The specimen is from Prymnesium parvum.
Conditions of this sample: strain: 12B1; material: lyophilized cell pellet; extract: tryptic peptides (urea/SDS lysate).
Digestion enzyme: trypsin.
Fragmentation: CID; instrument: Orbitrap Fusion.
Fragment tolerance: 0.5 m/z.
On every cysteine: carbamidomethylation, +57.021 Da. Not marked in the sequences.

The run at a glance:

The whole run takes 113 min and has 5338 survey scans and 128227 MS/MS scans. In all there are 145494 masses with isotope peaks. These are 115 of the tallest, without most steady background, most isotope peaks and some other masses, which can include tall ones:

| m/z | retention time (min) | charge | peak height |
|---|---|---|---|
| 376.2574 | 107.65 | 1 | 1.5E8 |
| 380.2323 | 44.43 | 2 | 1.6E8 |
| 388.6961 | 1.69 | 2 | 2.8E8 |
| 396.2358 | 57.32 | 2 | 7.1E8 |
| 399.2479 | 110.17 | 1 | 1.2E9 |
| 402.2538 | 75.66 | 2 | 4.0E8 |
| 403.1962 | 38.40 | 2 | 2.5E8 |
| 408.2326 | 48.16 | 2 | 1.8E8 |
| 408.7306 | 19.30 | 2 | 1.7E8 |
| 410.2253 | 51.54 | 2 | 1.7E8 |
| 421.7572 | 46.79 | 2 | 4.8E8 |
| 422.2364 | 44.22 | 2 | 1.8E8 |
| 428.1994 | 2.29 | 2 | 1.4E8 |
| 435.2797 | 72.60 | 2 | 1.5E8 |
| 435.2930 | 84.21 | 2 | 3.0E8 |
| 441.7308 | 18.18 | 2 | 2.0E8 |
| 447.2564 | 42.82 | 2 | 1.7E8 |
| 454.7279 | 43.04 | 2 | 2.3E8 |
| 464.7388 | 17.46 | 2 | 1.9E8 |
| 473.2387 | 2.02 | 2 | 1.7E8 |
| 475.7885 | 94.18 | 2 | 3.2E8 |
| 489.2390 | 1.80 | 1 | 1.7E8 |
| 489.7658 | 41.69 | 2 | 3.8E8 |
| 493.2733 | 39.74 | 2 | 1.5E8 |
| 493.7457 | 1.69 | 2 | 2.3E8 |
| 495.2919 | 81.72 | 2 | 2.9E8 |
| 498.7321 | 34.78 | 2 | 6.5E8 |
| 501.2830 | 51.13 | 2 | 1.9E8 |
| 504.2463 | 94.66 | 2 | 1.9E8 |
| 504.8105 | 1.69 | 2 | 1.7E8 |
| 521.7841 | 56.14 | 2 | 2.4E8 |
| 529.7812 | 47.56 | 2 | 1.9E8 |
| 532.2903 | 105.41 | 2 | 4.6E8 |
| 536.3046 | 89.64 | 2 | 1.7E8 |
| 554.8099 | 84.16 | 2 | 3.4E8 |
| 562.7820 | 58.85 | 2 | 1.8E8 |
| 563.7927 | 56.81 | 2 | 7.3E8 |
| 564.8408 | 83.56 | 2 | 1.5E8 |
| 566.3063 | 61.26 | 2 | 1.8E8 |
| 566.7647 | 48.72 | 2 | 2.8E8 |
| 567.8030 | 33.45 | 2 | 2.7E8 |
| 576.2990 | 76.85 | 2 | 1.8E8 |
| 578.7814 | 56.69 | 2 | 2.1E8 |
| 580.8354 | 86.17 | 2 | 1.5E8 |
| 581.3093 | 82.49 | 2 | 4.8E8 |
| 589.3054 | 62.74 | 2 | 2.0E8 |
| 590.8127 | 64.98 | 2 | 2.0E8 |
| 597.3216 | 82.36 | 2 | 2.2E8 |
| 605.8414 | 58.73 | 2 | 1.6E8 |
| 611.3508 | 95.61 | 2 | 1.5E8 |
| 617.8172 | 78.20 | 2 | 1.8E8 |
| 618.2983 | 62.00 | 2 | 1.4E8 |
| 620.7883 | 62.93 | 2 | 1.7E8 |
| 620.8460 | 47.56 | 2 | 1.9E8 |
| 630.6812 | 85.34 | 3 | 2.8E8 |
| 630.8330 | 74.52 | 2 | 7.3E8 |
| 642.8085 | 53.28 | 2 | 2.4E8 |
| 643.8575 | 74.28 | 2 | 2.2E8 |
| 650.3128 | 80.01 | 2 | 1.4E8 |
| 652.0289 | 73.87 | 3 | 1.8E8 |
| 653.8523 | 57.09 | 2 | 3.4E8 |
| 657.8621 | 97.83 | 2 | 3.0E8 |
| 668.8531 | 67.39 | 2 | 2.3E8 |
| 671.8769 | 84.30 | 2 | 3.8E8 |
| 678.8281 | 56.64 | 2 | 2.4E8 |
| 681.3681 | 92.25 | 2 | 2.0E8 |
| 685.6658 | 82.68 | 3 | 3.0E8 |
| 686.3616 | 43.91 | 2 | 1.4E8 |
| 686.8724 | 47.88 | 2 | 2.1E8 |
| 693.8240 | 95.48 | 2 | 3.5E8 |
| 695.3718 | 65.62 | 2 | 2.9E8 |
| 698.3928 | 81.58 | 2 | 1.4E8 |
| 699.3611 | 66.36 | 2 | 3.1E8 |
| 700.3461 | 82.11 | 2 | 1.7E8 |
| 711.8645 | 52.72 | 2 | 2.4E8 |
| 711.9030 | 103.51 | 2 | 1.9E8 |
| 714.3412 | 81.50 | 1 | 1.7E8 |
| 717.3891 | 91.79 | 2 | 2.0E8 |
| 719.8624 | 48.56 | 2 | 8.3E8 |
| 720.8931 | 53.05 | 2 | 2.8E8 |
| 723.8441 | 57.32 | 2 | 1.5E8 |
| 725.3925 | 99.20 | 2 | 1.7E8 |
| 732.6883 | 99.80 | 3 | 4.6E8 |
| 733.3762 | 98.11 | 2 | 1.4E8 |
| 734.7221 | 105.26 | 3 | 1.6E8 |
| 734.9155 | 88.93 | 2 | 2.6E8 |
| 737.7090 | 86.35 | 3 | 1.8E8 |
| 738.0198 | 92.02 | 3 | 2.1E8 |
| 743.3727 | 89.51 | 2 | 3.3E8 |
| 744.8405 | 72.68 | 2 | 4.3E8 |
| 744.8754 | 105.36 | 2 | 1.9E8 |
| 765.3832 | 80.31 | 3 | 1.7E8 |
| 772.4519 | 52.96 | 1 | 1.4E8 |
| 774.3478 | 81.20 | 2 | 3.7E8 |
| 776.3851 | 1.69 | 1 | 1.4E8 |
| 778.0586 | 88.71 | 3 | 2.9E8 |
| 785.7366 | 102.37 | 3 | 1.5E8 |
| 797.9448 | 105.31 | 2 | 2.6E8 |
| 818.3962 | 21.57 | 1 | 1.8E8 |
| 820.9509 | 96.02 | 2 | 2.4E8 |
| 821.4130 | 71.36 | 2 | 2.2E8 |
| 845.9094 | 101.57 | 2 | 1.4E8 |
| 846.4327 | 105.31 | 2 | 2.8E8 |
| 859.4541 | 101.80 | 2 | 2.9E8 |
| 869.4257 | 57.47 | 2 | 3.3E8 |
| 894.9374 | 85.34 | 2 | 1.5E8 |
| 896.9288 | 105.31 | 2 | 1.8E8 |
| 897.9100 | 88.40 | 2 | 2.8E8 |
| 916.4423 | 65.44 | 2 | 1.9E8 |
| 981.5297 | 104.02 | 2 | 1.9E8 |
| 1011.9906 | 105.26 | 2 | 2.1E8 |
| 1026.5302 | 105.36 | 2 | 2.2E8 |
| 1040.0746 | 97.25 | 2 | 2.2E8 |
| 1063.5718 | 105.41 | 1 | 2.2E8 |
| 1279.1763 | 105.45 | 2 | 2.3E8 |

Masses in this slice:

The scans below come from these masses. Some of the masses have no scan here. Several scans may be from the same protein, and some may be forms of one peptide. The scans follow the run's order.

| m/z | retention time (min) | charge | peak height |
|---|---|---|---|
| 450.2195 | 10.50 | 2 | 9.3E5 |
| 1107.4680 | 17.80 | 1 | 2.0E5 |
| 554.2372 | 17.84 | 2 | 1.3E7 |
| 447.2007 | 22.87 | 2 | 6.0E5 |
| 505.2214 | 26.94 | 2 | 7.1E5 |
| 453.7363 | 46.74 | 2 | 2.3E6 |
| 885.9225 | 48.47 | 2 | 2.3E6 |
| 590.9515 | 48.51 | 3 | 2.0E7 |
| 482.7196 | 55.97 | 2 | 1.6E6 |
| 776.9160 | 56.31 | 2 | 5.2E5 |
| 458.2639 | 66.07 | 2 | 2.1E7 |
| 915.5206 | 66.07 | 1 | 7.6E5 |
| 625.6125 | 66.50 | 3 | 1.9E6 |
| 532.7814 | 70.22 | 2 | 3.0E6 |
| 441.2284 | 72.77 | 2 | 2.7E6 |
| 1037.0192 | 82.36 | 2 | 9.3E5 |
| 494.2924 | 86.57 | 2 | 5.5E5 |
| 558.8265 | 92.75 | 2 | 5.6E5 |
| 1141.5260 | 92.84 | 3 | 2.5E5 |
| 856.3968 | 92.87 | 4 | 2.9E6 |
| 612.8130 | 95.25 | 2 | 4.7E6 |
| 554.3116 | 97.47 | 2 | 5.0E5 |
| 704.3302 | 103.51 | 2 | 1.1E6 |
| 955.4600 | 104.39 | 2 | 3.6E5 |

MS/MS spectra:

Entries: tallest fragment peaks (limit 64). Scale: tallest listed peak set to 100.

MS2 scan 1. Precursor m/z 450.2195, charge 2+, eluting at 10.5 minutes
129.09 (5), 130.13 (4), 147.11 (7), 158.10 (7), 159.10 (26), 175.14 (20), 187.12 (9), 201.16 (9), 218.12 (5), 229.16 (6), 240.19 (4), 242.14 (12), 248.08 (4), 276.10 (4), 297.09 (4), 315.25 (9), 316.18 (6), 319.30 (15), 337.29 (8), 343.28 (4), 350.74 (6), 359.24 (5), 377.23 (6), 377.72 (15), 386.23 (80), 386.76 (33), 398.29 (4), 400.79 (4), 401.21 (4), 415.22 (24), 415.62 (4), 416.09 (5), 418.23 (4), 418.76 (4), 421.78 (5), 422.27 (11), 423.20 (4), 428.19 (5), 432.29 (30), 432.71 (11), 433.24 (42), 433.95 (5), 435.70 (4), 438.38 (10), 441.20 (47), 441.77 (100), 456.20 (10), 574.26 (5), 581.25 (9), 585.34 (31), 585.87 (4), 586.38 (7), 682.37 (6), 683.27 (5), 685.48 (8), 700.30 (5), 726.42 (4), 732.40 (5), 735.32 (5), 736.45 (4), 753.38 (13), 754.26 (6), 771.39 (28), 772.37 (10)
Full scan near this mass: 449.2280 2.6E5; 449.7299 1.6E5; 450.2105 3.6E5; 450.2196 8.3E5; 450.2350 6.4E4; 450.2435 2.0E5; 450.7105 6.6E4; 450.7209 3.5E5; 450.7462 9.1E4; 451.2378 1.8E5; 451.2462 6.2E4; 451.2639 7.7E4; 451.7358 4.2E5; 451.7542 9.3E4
Top candidate: GAWEHTAK - 99%
Peak labels:
m/z 147.11: y1
m/z 159.10: immonium W
m/z 201.16: y2-17
m/z 218.12: y2
m/z 297.09: b3-18
m/z 315.25: b3
m/z 319.30: y3
m/z 386.23: y6^2+
m/z 421.78: y7^2+
m/z 438.38: y4-18
m/z 441.20: precursor-18^2+
m/z 456.20: y4
m/z 581.25: b5
m/z 585.34: y5
m/z 682.37: b6
m/z 735.32: b7-18
m/z 753.38: b7
m/z 754.26: b7 isotope
m/z 771.39: y6
m/z 772.37: y6 isotope

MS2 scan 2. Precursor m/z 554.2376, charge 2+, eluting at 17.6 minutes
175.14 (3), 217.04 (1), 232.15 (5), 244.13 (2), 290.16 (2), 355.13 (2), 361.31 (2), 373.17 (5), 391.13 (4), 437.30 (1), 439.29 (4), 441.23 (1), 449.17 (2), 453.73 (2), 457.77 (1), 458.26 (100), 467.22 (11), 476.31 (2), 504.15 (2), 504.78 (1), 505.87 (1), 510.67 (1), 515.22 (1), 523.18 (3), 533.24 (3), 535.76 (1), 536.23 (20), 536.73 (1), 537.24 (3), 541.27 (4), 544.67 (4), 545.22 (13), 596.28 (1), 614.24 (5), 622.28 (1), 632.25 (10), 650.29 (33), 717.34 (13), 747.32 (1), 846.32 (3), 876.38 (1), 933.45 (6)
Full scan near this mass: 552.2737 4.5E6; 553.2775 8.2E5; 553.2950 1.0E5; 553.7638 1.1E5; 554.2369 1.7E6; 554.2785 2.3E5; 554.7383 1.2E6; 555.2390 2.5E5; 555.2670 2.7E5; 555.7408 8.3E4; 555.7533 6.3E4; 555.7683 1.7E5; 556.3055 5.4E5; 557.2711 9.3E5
Top candidate: SSSECVPEGR - 99%
Peak labels:
m/z 232.15: y2
m/z 244.13: b3-18
m/z 373.17: b4-18
m/z 391.13: b4
m/z 458.26: y4
m/z 467.22: y8^2+
m/z 523.18: a5
m/z 533.24: b5-18
m/z 545.22: precursor-18^2+
m/z 632.25: b6-18
m/z 650.29: b6
m/z 717.34: y6
m/z 747.32: b7
m/z 846.32: y7
m/z 876.38: b8

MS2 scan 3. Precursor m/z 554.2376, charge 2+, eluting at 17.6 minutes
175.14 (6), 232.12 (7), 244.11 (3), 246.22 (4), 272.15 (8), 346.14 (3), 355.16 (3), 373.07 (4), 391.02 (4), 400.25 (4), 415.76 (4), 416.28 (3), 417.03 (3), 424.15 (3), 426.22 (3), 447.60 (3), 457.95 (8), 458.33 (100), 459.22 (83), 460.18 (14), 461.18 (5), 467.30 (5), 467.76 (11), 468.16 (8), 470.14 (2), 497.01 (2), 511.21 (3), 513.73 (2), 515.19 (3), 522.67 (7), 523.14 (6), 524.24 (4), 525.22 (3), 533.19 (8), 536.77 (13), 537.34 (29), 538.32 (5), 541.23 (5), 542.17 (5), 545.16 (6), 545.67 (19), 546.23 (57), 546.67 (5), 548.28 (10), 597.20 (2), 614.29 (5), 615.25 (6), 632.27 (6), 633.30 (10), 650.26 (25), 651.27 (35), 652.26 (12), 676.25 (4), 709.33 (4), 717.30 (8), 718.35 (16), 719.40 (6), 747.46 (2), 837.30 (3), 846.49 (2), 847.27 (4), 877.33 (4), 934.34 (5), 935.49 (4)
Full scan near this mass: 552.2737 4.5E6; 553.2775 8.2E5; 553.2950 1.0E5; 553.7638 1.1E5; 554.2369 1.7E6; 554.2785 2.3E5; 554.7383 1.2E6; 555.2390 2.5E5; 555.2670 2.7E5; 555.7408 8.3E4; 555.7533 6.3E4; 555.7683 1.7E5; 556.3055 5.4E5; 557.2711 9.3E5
Same precursor as scan 2 and at about the same time. Recurring here: that scan's b6, y2, y4, y6 and y7.
Top candidate: SSSECVPEGR - 99%
Peak labels:
m/z 232.12: y2
m/z 244.11: b3-18
m/z 373.07: b4-18
m/z 458.33: y4
m/z 533.19: b5-18
m/z 546.23: precursor-17^2+
m/z 632.27: b6-18
m/z 650.26: b6
m/z 717.30: y6
m/z 846.49: y7

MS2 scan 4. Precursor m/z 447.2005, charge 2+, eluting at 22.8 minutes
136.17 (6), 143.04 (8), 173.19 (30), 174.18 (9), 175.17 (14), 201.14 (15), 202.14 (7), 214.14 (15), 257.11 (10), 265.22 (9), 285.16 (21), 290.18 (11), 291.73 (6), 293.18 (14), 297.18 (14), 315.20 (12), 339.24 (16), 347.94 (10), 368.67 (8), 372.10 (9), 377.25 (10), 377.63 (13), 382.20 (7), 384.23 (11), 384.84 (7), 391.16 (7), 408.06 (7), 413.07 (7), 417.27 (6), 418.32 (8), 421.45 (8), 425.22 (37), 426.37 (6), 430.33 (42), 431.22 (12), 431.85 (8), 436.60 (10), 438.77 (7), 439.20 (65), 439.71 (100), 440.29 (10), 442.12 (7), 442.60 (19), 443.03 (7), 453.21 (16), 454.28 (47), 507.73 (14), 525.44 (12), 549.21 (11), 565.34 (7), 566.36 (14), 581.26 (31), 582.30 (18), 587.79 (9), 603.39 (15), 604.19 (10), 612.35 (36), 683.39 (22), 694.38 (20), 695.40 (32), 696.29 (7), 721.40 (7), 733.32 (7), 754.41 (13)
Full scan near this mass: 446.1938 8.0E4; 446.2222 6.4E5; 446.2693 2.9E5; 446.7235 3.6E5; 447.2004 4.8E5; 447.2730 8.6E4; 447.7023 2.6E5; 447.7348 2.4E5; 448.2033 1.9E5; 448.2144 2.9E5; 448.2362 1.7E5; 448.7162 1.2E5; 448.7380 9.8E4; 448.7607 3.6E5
Top candidate: no reliable match

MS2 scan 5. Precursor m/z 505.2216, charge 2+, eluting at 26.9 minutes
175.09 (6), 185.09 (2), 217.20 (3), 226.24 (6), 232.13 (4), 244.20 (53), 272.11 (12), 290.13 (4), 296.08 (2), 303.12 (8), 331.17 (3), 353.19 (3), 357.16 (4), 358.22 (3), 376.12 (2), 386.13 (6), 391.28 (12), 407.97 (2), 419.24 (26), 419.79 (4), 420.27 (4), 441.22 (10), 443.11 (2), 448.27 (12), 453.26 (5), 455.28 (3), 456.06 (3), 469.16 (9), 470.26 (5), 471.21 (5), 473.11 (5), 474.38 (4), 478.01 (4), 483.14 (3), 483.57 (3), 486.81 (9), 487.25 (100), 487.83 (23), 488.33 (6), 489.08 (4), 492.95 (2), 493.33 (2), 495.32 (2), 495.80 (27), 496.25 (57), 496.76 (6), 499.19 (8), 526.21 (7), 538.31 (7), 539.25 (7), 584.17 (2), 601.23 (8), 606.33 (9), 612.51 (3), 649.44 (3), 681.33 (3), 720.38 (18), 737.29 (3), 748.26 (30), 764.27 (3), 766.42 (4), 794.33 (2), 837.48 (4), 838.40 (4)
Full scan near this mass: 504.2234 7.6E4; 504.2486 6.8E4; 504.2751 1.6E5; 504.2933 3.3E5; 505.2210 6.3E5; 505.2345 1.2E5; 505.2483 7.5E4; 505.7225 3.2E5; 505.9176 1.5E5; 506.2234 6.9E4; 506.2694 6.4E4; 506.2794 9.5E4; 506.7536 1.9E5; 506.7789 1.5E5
Top candidate: unidentified

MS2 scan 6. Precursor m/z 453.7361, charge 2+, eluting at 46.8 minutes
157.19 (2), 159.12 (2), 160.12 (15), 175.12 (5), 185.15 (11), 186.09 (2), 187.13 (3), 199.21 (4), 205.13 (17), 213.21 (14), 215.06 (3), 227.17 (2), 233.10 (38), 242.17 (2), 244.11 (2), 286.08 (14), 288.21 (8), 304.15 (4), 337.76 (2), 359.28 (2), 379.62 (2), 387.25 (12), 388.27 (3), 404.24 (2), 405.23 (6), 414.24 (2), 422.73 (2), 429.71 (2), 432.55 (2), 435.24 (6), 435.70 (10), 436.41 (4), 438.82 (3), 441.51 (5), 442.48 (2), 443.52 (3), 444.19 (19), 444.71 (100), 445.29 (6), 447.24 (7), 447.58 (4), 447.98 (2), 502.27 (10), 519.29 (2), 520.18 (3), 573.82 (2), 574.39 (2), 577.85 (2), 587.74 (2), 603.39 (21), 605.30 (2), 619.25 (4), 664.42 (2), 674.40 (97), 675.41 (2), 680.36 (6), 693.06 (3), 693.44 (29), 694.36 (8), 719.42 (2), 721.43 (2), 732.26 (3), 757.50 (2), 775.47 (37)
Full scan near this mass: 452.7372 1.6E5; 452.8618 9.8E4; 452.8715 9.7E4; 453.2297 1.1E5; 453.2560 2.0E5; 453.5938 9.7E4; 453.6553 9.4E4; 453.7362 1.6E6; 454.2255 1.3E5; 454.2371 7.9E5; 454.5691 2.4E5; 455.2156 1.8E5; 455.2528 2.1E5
Top candidate: MTATDVIR - 99%
Peak labels:
m/z 157.19: y1-18
m/z 175.12: y1
m/z 205.13: a2
m/z 215.06: b2-18
m/z 233.10: b2
m/z 286.08: b3-18
m/z 288.21: y2
m/z 304.15: b3
m/z 387.25: y3
m/z 405.23: b4
m/z 444.71: precursor-18^2+
m/z 502.27: y4
m/z 520.18: b5
m/z 603.39: y5
m/z 619.25: b6
m/z 674.40: y6
m/z 675.41: y6 isotope
m/z 757.50: y7-18
m/z 775.47: y7

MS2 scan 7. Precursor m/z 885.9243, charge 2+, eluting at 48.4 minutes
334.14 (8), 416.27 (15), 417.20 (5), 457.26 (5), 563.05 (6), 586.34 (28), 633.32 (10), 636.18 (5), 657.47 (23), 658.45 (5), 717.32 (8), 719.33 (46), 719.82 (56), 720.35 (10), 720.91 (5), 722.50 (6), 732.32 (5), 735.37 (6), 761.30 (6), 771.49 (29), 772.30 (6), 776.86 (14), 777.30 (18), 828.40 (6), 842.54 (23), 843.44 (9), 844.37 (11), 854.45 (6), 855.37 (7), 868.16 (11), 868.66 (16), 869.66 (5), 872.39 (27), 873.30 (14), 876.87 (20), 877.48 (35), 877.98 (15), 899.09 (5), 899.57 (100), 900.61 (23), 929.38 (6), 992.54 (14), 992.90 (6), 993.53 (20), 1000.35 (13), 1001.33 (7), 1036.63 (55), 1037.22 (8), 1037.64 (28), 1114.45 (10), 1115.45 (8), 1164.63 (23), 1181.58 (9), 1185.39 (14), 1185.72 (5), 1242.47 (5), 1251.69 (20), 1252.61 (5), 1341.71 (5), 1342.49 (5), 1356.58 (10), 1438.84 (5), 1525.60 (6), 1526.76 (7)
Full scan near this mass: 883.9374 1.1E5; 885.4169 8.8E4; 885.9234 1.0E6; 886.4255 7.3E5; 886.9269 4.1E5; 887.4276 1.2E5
Top candidate: FADGESQHGANAGLGIAR - 99%
Peak labels:
m/z 334.14: b3
m/z 416.27: y4
m/z 417.20: y4 isotope
m/z 586.34: y6
m/z 657.47: y7
m/z 658.45: y7 isotope
m/z 717.32: b7-18
m/z 719.82: y15^2+
m/z 735.37: b7
m/z 771.49: y8
m/z 772.30: y8 isotope
m/z 776.86: y16^2+
m/z 842.54: y9
m/z 843.44: y9 isotope
m/z 844.37: a8
m/z 854.45: b8-18
m/z 855.37: b8-17
m/z 872.39: b8
m/z 873.30: b8 isotope
m/z 876.87: precursor-18^2+
m/z 899.57: y10
m/z 900.61: y10 isotope
m/z 929.38: b9
m/z 1000.35: b10
m/z 1001.33: b10 isotope
m/z 1036.63: y11
m/z 1114.45: b11
m/z 1115.45: b11 isotope
m/z 1164.63: y12
m/z 1185.39: b12
m/z 1242.47: b13
m/z 1251.69: y13
m/z 1252.61: y13 isotope
m/z 1525.60: b16
m/z 1526.76: b16 isotope

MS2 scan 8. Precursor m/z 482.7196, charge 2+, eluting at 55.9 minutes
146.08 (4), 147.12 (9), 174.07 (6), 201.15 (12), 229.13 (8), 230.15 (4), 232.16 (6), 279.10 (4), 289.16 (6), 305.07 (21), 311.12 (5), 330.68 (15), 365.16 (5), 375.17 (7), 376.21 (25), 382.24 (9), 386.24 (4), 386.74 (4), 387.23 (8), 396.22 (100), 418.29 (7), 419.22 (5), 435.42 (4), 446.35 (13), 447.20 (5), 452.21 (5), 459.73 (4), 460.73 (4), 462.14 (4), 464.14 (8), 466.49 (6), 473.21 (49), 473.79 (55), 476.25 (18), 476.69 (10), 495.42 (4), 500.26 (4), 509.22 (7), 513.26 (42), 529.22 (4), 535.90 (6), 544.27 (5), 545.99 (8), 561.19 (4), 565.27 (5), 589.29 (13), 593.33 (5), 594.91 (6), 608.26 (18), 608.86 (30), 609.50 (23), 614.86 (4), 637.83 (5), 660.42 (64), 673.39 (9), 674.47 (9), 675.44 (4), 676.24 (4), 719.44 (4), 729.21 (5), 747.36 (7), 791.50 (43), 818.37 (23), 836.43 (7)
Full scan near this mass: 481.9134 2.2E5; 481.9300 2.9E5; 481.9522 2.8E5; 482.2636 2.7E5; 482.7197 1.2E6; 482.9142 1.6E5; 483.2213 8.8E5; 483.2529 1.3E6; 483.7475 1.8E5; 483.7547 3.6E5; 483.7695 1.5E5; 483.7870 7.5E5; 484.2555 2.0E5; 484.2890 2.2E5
Top candidate: [Acetyl]-MMFHSAAK - 99%
Peak labels:
m/z 146.08: a1
m/z 147.12: y1
m/z 174.07: b1
m/z 201.15: y2-17
m/z 289.16: y3
m/z 305.07: b2
m/z 330.68: y6^2+
m/z 376.21: y4
m/z 396.22: y7^2+
m/z 452.21: b3
m/z 473.79: precursor-18^2+
m/z 513.26: y5
m/z 589.29: b4
m/z 660.42: y6
m/z 676.24: b5
m/z 729.21: b6-18
m/z 747.36: b6
m/z 791.50: y7
m/z 818.37: b7

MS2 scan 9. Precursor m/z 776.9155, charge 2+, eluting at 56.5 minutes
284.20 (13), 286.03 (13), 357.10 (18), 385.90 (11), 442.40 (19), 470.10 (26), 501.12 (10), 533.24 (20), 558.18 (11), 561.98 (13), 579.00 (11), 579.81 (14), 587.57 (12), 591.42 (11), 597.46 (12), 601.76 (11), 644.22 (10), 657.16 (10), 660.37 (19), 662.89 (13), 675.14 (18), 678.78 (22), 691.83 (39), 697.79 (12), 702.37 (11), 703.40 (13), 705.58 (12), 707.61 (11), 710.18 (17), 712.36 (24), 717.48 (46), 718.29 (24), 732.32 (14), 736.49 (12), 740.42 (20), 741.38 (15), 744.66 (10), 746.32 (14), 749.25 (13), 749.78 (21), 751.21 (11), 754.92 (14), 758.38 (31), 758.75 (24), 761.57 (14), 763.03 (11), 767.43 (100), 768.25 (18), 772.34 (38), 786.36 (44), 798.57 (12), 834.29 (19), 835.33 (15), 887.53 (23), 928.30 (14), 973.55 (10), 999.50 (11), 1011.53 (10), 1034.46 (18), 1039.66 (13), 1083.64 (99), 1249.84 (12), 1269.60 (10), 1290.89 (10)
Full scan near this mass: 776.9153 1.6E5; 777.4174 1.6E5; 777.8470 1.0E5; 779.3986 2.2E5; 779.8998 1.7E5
Top candidate: VAIGEPVTPSTQTPR - 90%
Peak labels:
m/z 284.20: b3
m/z 442.40: a5
m/z 470.10: b5
m/z 501.12: y4
m/z 691.83: y13^2+
m/z 767.43: b8
m/z 786.36: y7
m/z 887.53: y8
m/z 1034.46: b11-18
m/z 1083.64: y10
m/z 1269.60: y12

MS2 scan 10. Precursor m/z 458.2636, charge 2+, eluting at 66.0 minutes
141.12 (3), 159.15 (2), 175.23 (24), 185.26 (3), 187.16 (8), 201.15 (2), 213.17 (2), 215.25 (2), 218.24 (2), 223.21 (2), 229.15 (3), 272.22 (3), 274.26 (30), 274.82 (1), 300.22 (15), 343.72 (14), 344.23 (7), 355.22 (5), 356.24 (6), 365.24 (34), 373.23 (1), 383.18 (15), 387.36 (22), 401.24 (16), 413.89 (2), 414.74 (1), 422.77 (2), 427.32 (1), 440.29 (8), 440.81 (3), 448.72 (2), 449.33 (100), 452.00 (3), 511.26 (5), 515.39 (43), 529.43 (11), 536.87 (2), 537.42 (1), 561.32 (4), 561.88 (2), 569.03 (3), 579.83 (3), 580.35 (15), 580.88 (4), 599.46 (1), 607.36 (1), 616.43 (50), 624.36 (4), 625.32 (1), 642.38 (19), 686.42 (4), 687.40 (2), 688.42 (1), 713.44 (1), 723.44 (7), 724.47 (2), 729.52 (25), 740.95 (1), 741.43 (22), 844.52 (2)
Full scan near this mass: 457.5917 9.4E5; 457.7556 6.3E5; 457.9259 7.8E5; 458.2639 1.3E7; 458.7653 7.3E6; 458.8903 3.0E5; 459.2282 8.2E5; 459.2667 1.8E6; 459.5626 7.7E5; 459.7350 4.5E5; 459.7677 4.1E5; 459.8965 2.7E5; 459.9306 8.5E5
Top candidate: ADLTQLVR - 99%
Peak labels:
m/z 159.15: a2
m/z 175.23: y1
m/z 187.16: b2
m/z 272.22: a3
m/z 274.26: y2
m/z 300.22: b3
m/z 365.24: y6^2+
m/z 383.18: b4-18
m/z 387.36: y3
m/z 401.24: b4
m/z 422.77: y7^2+
m/z 449.33: precursor-18^2+
m/z 511.26: b5-18
m/z 515.39: y4
m/z 529.43: b5
m/z 616.43: y5
m/z 624.36: b6-18
m/z 642.38: b6
m/z 723.44: b7-18
m/z 729.52: y6
m/z 741.43: b7

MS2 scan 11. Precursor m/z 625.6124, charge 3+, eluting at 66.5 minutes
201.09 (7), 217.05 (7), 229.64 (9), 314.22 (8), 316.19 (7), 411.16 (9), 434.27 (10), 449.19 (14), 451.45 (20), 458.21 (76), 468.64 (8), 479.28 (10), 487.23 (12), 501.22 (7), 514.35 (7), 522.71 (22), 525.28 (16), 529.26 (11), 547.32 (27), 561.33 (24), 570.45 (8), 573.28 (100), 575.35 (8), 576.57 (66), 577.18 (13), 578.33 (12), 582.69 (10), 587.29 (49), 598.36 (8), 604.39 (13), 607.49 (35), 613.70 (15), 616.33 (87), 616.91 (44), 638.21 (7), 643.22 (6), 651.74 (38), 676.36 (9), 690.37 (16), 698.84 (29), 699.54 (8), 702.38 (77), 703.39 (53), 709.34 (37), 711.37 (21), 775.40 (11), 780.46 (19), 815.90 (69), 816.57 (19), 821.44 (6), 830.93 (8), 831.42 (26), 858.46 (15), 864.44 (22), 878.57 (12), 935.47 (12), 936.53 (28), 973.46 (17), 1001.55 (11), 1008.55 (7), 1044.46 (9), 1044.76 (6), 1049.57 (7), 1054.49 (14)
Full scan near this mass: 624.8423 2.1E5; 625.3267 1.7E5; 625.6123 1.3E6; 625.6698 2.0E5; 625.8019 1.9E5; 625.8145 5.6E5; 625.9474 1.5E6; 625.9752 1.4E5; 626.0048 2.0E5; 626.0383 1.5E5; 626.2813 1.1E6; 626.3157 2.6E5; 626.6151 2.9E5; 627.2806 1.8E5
Top candidate: AAGQHFVFDAEEDPADR - 90%
Peak labels:
m/z 229.64: y4^2+
m/z 458.21: y4
m/z 487.23: b9^2+
m/z 522.71: b10^2+
m/z 573.28: y5
m/z 582.69: y10^2+
m/z 587.29: b11^2+
m/z 651.74: b12^2+
m/z 702.38: y6
m/z 709.34: b13^2+
m/z 711.37: b7
m/z 831.42: y7
m/z 858.46: b8
m/z 973.46: b9
m/z 1044.46: b10

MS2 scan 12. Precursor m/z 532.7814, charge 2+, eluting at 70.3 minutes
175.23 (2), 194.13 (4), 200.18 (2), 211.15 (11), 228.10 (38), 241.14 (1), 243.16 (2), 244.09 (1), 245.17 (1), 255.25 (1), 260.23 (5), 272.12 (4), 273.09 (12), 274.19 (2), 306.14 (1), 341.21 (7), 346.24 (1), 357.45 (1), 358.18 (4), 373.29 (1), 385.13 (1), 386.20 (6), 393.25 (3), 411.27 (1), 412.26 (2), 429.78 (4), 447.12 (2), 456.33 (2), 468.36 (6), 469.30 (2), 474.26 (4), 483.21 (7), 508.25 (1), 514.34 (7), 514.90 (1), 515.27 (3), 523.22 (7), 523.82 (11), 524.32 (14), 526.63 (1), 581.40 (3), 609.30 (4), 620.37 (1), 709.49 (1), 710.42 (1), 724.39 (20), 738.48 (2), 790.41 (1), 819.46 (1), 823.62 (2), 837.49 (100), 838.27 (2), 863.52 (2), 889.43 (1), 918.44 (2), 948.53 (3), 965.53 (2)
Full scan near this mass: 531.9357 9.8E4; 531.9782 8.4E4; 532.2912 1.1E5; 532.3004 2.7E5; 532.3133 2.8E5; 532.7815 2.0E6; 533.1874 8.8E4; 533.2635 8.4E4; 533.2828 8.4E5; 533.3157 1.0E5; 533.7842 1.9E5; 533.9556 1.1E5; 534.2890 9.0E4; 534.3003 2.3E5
Top candidate: VQLDTDFVK - 99%
Peak labels:
m/z 211.15: b2-17
m/z 228.10: b2
m/z 341.21: b3
m/z 393.25: y3
m/z 456.33: b4
m/z 474.26: y8-18^2+
m/z 483.21: y8^2+
m/z 523.82: precursor-18^2+
m/z 609.30: y5
m/z 724.39: y6
m/z 837.49: y7
m/z 918.44: b8
m/z 948.53: y8-17

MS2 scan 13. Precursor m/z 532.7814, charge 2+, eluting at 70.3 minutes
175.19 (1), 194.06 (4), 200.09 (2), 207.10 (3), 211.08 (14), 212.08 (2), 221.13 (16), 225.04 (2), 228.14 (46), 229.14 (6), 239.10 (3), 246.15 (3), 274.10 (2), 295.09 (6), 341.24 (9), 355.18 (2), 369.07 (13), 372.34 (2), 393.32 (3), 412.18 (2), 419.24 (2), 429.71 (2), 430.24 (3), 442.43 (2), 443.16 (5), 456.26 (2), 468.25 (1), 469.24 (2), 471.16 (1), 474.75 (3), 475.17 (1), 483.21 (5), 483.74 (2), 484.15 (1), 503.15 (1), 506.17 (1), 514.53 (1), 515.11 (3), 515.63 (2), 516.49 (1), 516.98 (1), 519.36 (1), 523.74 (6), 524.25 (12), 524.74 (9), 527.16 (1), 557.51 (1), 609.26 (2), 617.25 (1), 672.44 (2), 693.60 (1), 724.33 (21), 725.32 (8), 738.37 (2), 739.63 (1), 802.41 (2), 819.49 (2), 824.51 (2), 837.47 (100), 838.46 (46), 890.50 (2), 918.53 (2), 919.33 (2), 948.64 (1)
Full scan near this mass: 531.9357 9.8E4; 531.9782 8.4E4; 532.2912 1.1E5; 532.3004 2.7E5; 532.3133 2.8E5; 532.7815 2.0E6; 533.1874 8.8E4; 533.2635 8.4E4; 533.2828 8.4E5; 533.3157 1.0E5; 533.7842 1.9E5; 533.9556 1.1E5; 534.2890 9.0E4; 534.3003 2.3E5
The same precursor as scan 12 and at about the same time. Shared peaks include scan 12's b2, b3, b4, y3, y5, y6, y7 and y8^2+.
Top candidate: VQLDTDFVK - 99%
Peak labels:
m/z 200.09: a2
m/z 211.08: b2-17
m/z 228.14: b2
m/z 246.15: y2
m/z 341.24: b3
m/z 393.32: y3
m/z 456.26: b4
m/z 483.21: y8^2+
m/z 524.74: precursor-17^2+
m/z 609.26: y5
m/z 724.33: y6
m/z 725.32: y6 isotope
m/z 802.41: b7-17
m/z 837.47: y7
m/z 838.46: y7 isotope

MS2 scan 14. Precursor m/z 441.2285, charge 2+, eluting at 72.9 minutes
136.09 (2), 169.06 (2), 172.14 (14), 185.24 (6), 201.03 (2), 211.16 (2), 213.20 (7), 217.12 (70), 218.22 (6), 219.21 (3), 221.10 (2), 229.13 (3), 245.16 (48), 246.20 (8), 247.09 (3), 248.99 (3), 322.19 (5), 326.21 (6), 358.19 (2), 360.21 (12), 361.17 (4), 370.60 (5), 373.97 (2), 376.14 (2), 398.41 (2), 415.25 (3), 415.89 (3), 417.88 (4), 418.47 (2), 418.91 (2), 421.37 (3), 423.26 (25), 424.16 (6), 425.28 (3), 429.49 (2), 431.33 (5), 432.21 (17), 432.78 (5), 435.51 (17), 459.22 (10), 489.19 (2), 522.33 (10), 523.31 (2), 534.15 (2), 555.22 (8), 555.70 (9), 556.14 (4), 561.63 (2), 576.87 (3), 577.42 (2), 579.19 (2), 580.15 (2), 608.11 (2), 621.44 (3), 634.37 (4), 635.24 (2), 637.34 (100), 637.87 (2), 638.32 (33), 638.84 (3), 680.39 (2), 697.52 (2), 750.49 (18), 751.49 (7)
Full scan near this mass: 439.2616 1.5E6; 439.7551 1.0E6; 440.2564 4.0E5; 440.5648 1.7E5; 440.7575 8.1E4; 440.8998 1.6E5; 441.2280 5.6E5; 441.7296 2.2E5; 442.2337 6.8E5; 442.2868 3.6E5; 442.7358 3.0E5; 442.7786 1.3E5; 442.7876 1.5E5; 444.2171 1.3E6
Top candidate: MLDVTFR - 95%
Peak labels:
m/z 217.12: a2
m/z 245.16: b2
m/z 322.19: y2
m/z 360.21: b3
m/z 361.17: b3 isotope
m/z 423.26: y3
m/z 424.16: y3 isotope
m/z 432.21: precursor-18^2+
m/z 459.22: b4
m/z 522.33: y4
m/z 523.31: y4 isotope
m/z 637.34: y5
m/z 750.49: y6
m/z 751.49: y6 isotope

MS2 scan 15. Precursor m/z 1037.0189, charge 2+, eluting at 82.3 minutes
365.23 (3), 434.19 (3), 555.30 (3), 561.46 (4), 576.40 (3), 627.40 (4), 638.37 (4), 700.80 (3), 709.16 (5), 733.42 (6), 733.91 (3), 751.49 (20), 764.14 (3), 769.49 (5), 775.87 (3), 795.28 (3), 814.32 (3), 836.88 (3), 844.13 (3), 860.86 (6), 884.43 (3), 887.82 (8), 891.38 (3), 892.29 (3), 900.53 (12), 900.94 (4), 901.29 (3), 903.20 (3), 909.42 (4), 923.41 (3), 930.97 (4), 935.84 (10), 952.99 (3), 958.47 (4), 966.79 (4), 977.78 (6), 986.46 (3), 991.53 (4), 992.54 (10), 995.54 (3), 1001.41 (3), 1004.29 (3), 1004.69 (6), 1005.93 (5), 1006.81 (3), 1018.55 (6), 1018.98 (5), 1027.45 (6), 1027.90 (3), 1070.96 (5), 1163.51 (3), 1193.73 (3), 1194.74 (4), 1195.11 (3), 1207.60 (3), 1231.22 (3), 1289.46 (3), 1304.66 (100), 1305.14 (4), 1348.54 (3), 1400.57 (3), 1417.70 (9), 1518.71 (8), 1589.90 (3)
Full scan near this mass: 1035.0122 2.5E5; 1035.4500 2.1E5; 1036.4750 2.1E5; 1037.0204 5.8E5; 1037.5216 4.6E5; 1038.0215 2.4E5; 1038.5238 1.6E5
Top candidate: TTAPIATLPYCEQPNQLR - 99%
Peak labels:
m/z 555.30: b6
m/z 627.40: y5
m/z 638.37: b7-18
m/z 751.49: b8-18
m/z 769.49: b8
m/z 884.43: y7
m/z 900.53: y15^2+
m/z 935.84: y16^2+
m/z 1027.45: y8-17
m/z 1207.60: y9
m/z 1304.66: y10
m/z 1417.70: y11
m/z 1518.71: y12
m/z 1589.90: y13

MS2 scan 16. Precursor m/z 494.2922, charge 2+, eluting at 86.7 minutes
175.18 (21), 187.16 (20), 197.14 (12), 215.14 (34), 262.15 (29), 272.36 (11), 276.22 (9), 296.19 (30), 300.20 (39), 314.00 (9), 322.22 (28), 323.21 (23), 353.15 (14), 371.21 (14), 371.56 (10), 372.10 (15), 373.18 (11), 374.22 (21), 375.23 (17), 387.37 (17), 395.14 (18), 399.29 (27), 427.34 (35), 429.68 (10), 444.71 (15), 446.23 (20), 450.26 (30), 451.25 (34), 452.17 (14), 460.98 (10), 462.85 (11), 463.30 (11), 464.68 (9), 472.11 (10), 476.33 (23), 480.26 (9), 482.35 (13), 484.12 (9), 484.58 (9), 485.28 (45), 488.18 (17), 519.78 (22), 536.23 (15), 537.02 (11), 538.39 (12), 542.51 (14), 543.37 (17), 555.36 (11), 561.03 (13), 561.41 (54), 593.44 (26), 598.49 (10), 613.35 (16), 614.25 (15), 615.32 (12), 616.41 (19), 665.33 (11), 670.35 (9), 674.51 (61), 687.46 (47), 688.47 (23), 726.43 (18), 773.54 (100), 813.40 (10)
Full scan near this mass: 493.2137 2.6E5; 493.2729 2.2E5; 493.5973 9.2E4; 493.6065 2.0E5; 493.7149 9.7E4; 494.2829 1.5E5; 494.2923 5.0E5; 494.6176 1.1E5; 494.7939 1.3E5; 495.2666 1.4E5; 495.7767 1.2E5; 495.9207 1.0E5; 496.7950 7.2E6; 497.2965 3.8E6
Top candidate: LTVLDALSR - 99%
Peak labels:
m/z 175.18: y1
m/z 187.16: a2
m/z 197.14: b2-18
m/z 215.14: b2
m/z 262.15: y2
m/z 296.19: b3-18
m/z 427.34: b4
m/z 446.23: y4
m/z 485.28: precursor-18^2+
m/z 543.37: y5-18
m/z 561.41: y5
m/z 613.35: b6
m/z 674.51: y6
m/z 726.43: b7
m/z 773.54: y7

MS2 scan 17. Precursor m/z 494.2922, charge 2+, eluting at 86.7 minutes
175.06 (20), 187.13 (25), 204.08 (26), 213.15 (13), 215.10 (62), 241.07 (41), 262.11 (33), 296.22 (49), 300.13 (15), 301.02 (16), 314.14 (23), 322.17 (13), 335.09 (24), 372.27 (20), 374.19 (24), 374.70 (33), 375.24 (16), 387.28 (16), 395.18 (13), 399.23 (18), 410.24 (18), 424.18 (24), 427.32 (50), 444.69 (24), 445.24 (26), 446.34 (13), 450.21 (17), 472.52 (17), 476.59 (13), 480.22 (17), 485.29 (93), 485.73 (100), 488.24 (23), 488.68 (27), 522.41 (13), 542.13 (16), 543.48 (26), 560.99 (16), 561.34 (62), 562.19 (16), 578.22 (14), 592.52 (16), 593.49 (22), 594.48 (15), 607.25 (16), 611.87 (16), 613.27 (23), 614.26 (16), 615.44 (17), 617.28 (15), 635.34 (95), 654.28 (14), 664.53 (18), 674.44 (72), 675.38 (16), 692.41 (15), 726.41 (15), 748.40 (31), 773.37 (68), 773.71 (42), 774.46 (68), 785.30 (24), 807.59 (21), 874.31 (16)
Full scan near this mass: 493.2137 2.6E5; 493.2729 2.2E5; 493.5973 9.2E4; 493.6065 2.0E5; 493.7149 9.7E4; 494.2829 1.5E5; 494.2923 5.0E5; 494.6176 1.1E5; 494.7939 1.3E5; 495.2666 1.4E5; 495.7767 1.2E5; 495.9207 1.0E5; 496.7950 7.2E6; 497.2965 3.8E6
The same precursor as scan 16 and at about the same time. Recurring here: scan 16's b4, b6, b7, y1, y2, y5, y6 and y7.
Top candidate: LTVLDALSR - 99%
Peak labels:
m/z 175.06: y1
m/z 187.13: a2
m/z 215.10: b2
m/z 262.11: y2
m/z 296.22: b3-18
m/z 314.14: b3
m/z 387.28: y7^2+
m/z 427.32: b4
m/z 485.73: precursor-18^2+
m/z 561.34: y5
m/z 562.19: y5 isotope
m/z 613.27: b6
m/z 674.44: y6
m/z 675.38: y6 isotope
m/z 726.41: b7
m/z 773.37: y7

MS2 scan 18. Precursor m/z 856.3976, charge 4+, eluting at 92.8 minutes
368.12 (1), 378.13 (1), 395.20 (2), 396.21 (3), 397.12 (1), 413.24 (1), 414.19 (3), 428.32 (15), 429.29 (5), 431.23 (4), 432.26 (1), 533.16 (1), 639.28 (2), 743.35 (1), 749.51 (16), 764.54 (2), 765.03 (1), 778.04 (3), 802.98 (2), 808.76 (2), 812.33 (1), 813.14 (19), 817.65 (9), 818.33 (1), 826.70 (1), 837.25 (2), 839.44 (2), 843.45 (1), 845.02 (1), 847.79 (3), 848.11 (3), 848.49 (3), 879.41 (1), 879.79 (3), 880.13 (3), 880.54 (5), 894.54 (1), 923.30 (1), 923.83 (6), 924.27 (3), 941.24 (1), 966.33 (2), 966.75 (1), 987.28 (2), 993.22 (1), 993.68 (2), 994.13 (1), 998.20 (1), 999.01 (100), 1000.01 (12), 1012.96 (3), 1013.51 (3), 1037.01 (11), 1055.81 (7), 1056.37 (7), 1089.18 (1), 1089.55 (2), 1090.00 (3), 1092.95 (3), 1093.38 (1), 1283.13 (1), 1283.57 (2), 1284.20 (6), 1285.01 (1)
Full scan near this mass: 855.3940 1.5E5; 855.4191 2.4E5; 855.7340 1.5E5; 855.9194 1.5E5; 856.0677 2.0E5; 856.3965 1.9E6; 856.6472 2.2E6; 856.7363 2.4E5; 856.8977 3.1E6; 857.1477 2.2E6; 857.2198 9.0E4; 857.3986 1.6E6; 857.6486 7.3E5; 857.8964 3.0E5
Top candidate: ASTGNPQMACDEHPGLMMLTTDHALVTDPALK - 90%
Peak labels:
m/z 414.19: b5-17
m/z 428.32: y4
m/z 429.29: y4 isotope
m/z 431.23: b5
m/z 432.26: b5 isotope
m/z 639.28: b7-17
m/z 839.44: y8-17
m/z 999.01: b28^3+
m/z 1284.20: b24^2+

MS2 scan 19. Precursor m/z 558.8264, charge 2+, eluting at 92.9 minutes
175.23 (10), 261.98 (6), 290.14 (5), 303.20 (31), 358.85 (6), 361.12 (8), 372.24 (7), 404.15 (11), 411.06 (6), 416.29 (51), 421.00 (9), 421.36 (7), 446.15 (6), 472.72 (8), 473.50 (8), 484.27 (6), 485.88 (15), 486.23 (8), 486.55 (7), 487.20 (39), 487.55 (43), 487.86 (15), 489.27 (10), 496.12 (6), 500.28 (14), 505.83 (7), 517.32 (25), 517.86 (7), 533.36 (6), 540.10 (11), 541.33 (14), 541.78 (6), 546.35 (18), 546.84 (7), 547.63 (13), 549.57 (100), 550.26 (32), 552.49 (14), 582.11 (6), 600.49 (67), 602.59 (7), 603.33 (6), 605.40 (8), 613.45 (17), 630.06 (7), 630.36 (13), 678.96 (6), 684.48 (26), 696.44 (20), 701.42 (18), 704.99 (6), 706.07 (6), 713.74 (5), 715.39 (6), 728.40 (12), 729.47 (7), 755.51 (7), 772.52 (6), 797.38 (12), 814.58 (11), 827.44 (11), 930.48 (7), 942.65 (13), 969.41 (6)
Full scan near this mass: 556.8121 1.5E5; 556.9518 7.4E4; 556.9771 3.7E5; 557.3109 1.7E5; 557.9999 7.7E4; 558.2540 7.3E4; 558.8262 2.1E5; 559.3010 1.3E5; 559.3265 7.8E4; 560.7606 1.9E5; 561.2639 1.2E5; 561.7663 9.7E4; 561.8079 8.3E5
Top candidate: AAFNLLALQR - 99%
Peak labels:
m/z 175.23: y1
m/z 290.14: b3
m/z 303.20: y2
m/z 404.15: b4
m/z 416.29: y3
m/z 487.20: y4
m/z 487.86: y8^2+
m/z 489.27: a5
m/z 500.28: b5-17
m/z 517.32: b5
m/z 549.57: precursor-18^2+
m/z 600.49: y5
m/z 613.45: b6-17
m/z 630.36: b6
m/z 684.48: b7-17
m/z 696.44: y6-17
m/z 701.42: b7
m/z 797.38: b8-17
m/z 814.58: b8
m/z 827.44: y7
m/z 942.65: b9

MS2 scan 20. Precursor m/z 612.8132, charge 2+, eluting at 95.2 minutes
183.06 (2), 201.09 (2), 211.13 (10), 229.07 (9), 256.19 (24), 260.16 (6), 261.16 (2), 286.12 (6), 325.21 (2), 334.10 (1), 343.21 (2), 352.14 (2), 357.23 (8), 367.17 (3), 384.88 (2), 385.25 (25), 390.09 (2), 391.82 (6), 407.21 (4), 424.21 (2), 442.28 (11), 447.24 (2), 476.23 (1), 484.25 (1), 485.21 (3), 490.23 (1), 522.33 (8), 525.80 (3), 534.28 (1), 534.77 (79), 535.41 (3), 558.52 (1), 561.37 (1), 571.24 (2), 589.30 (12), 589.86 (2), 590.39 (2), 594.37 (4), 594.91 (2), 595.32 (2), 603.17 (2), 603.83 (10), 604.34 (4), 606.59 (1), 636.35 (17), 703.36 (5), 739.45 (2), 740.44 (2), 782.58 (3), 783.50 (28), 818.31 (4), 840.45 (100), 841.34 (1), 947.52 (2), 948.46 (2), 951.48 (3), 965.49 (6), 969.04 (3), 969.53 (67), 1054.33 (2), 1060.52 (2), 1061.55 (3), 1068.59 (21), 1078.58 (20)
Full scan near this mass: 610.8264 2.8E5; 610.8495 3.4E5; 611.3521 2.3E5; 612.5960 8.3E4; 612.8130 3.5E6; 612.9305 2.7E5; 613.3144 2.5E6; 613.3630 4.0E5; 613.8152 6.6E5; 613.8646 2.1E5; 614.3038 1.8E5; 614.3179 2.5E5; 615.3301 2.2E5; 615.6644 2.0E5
Top candidate: GVVEGFNDFLK - 99%
Peak labels:
m/z 256.19: b3
m/z 260.16: y2
m/z 357.23: a4
m/z 367.17: b4-18
m/z 385.25: b4
m/z 407.21: y3
m/z 424.21: b5-18
m/z 442.28: b5
m/z 485.21: y8^2+
m/z 522.33: y4
m/z 525.80: y9-18^2+
m/z 534.77: y9^2+
m/z 571.24: b6-18
m/z 589.30: b6
m/z 603.83: precursor-18^2+
m/z 636.35: y5
m/z 703.36: b7
m/z 783.50: y6
m/z 818.31: b8
m/z 840.45: y7
m/z 841.34: y7 isotope
m/z 951.48: y8-18
m/z 965.49: b9
m/z 969.53: y8
m/z 1061.55: b10-17
m/z 1068.59: y9
m/z 1078.58: b10

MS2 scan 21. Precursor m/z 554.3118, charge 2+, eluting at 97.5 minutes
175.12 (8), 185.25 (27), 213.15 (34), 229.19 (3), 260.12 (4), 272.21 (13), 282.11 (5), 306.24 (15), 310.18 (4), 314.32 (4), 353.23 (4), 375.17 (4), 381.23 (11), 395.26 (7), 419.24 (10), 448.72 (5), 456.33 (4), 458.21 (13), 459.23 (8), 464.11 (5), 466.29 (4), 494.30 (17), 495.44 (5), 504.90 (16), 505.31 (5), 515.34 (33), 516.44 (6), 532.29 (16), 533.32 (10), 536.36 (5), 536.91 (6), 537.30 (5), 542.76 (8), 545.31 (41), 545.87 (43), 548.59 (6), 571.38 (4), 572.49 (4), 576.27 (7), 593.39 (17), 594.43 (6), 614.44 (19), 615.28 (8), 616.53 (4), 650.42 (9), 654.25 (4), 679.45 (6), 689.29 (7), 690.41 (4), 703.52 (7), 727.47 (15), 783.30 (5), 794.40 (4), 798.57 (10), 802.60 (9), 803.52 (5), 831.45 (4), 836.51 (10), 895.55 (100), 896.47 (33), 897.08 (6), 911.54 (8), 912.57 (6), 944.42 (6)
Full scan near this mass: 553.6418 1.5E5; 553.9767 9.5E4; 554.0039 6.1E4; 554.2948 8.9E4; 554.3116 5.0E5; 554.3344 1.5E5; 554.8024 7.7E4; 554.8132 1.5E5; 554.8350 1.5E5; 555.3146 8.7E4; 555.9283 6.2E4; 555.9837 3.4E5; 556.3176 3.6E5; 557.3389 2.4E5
Top candidate: IVTDFILMR - 99%
Peak labels:
m/z 175.12: y1
m/z 185.25: a2
m/z 213.15: b2
m/z 306.24: y2
m/z 314.32: b3
m/z 419.24: y3
m/z 515.34: y4-17
m/z 516.44: y4-17 isotope
m/z 532.29: y4
m/z 545.31: precursor-18^2+
m/z 576.27: b5
m/z 679.45: y5
m/z 794.40: y6
m/z 802.60: b7
m/z 803.52: b7 isotope
m/z 895.55: y7
m/z 896.47: y7 isotope

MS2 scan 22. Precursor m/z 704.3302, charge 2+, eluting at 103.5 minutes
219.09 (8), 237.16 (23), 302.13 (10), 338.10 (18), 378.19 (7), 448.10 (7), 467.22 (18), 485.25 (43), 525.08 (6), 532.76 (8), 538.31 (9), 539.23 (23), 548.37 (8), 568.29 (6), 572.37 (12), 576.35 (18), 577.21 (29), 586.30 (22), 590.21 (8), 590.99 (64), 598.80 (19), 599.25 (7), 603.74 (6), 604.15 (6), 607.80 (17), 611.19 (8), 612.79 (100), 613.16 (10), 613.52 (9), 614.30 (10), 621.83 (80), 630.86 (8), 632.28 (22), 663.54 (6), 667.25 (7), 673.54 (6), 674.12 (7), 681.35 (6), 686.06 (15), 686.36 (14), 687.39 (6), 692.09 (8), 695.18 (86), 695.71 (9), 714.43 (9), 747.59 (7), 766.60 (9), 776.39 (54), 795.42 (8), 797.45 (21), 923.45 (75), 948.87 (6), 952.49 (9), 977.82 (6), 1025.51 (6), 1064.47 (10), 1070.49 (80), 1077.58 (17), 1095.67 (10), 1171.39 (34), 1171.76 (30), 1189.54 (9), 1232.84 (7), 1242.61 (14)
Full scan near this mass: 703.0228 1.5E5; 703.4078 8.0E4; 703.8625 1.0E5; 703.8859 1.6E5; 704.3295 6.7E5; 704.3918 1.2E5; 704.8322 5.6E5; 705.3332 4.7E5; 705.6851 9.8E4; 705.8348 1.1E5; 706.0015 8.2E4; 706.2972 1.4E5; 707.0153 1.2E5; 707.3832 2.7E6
Top candidate: FANDKEAFFTAF - 99%
Peak labels:
m/z 219.09: b2
m/z 237.16: y2
m/z 338.10: y3
m/z 448.10: b4
m/z 467.22: y4-18
m/z 485.25: y4
m/z 538.31: y9^2+
m/z 548.37: a5
m/z 576.35: b5
m/z 586.30: b10^2+ or y10-18^2+
m/z 614.30: y5-18
m/z 621.83: b11^2+ or y11-18^2+
m/z 630.86: y11^2+
m/z 632.28: y5
m/z 695.18: precursor-18^2+
m/z 776.39: b7
m/z 923.45: b8
m/z 1070.49: b9
m/z 1189.54: y10
m/z 1242.61: b11

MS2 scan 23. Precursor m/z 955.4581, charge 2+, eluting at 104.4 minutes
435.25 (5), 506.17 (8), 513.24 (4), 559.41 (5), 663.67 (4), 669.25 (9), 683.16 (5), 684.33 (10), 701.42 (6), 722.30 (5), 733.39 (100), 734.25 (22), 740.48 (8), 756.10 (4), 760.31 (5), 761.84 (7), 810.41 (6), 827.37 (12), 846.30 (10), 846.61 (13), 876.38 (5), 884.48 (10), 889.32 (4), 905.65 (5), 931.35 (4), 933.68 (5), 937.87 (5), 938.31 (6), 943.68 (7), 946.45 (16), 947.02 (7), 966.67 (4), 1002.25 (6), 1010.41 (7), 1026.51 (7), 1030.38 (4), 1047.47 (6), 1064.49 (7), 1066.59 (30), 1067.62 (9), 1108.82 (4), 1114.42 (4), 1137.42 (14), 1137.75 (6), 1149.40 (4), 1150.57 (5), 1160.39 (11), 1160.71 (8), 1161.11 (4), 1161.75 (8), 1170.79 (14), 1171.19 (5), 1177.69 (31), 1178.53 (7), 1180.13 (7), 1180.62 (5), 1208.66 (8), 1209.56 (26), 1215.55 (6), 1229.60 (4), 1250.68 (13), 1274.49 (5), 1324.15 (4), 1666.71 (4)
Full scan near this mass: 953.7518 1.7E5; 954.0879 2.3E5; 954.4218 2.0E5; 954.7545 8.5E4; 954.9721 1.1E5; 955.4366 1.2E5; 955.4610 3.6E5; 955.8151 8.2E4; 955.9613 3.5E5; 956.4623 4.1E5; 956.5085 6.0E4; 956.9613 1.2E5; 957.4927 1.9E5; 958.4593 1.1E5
Top candidate: NGINNFLAGYIPAENM[Oxidation]R - 99%
Peak labels:
m/z 513.24: b5
m/z 733.39: y6
m/z 734.25: y6 isotope
m/z 827.37: b8-17
m/z 846.61: y7
m/z 884.48: b9-17
m/z 946.45: precursor-18^2+
m/z 1047.47: b10-17
m/z 1064.49: b10
m/z 1066.59: y9
m/z 1067.62: y9 isotope
m/z 1137.42: y10
m/z 1160.71: b11-17
m/z 1177.69: b11
m/z 1178.53: b11 isotope
m/z 1250.68: y11

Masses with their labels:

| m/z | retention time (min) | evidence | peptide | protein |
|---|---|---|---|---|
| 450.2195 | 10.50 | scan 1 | GAWEHTAK | ABC transporter domain-containing protein (A0AB34JM39) |
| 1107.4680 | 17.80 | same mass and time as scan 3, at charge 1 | SSSECVPEGR | Plant heme peroxidase family profile domain-containing protein (A0AB34K9R8) |
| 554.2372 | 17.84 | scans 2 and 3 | SSSECVPEGR | Plant heme peroxidase family profile domain-containing protein (A0AB34K9R8) |
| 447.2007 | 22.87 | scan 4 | not assigned | - |
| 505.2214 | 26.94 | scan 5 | not assigned | - |
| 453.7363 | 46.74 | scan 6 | MTATDVIR | ABC transporter domain-containing protein (A0AB34JM39) |
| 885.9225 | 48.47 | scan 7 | FADGESQHGANAGLGIAR | Plant heme peroxidase family profile domain-containing protein (A0AB34K9R8) |
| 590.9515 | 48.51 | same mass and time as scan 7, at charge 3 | FADGESQHGANAGLGIAR | Plant heme peroxidase family profile domain-containing protein (A0AB34K9R8) |
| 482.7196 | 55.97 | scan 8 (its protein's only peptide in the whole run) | [Acetyl]-MMFHSAAK | Uncharacterized protein (A0AB34K4Q8) (rests on one peptide) |
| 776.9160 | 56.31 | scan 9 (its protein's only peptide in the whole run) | VAIGEPVTPSTQTPR | UBA domain-containing protein (A0AB34JWK0) (rests on one peptide) |
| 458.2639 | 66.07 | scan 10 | ADLTQLVR | Plant heme peroxidase family profile domain-containing protein (A0AB34K9R8) |
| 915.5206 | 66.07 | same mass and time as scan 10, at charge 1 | ADLTQLVR | Plant heme peroxidase family profile domain-containing protein (A0AB34K9R8) |
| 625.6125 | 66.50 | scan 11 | AAGQHFVFDAEEDPADR | ABC transporter domain-containing protein (A0AB34JM39) |
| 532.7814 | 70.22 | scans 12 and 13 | VQLDTDFVK | ABC transporter domain-containing protein (A0AB34JM39) |
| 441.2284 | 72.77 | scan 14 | MLDVTFR | ABC transporter domain-containing protein (A0AB34JM39) |
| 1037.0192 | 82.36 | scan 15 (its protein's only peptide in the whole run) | TTAPIATLPYCEQPNQLR | Uncharacterized protein (A0AB34IJ48) (rests on one peptide) |
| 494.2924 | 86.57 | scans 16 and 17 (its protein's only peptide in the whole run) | LTVLDALSR | folate gamma-glutamyl hydrolase (A0AB34J6L6) (rests on one peptide) |
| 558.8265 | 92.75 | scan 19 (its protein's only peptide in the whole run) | AAFNLLALQR | Acyl-CoA thioesterase-like N-terminal HotDog domain-containing protein (A0AB34K076) (rests on one peptide) |
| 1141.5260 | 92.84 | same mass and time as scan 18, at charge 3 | ASTGNPQMACDEHPGLMMLTTDHALVTDPALK | Plant heme peroxidase family profile domain-containing protein (A0AB34K9R8) |
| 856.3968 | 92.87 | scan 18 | ASTGNPQMACDEHPGLMMLTTDHALVTDPALK | Plant heme peroxidase family profile domain-containing protein (A0AB34K9R8) |
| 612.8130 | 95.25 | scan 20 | GVVEGFNDFLK | ABC transporter domain-containing protein (A0AB34JM39) |
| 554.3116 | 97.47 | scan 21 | IVTDFILMR | Protein kinase domain-containing protein (A0AB34JS11) |
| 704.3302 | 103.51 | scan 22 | FANDKEAFFTAF | Plant heme peroxidase family profile domain-containing protein (A0AB34K9R8) |
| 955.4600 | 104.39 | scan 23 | NGINNFLAGYIPAENM[Oxidation]R | ABC transporter domain-containing protein (A0AB34JM39) |

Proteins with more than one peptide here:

- Scans 1, 6, 11, 12, 13, 14, 20 and 23: 7 peptides of ABC transporter domain-containing protein (AB1Y20_017959, A0AB34JM39). These scans cover residues 181-189, 207-214, 265-272, 339-355, 611-628 and 651-667 of its 680 residues.
- Scans 2, 3, 7, 10, 18 and 22: 5 peptides of Plant heme peroxidase family profile domain-containing protein (AB1Y20_001053, A0AB34K9R8). These scans cover residues 43-50, 90-107, 153-162, 235-266 and 272-283 of its 303 residues.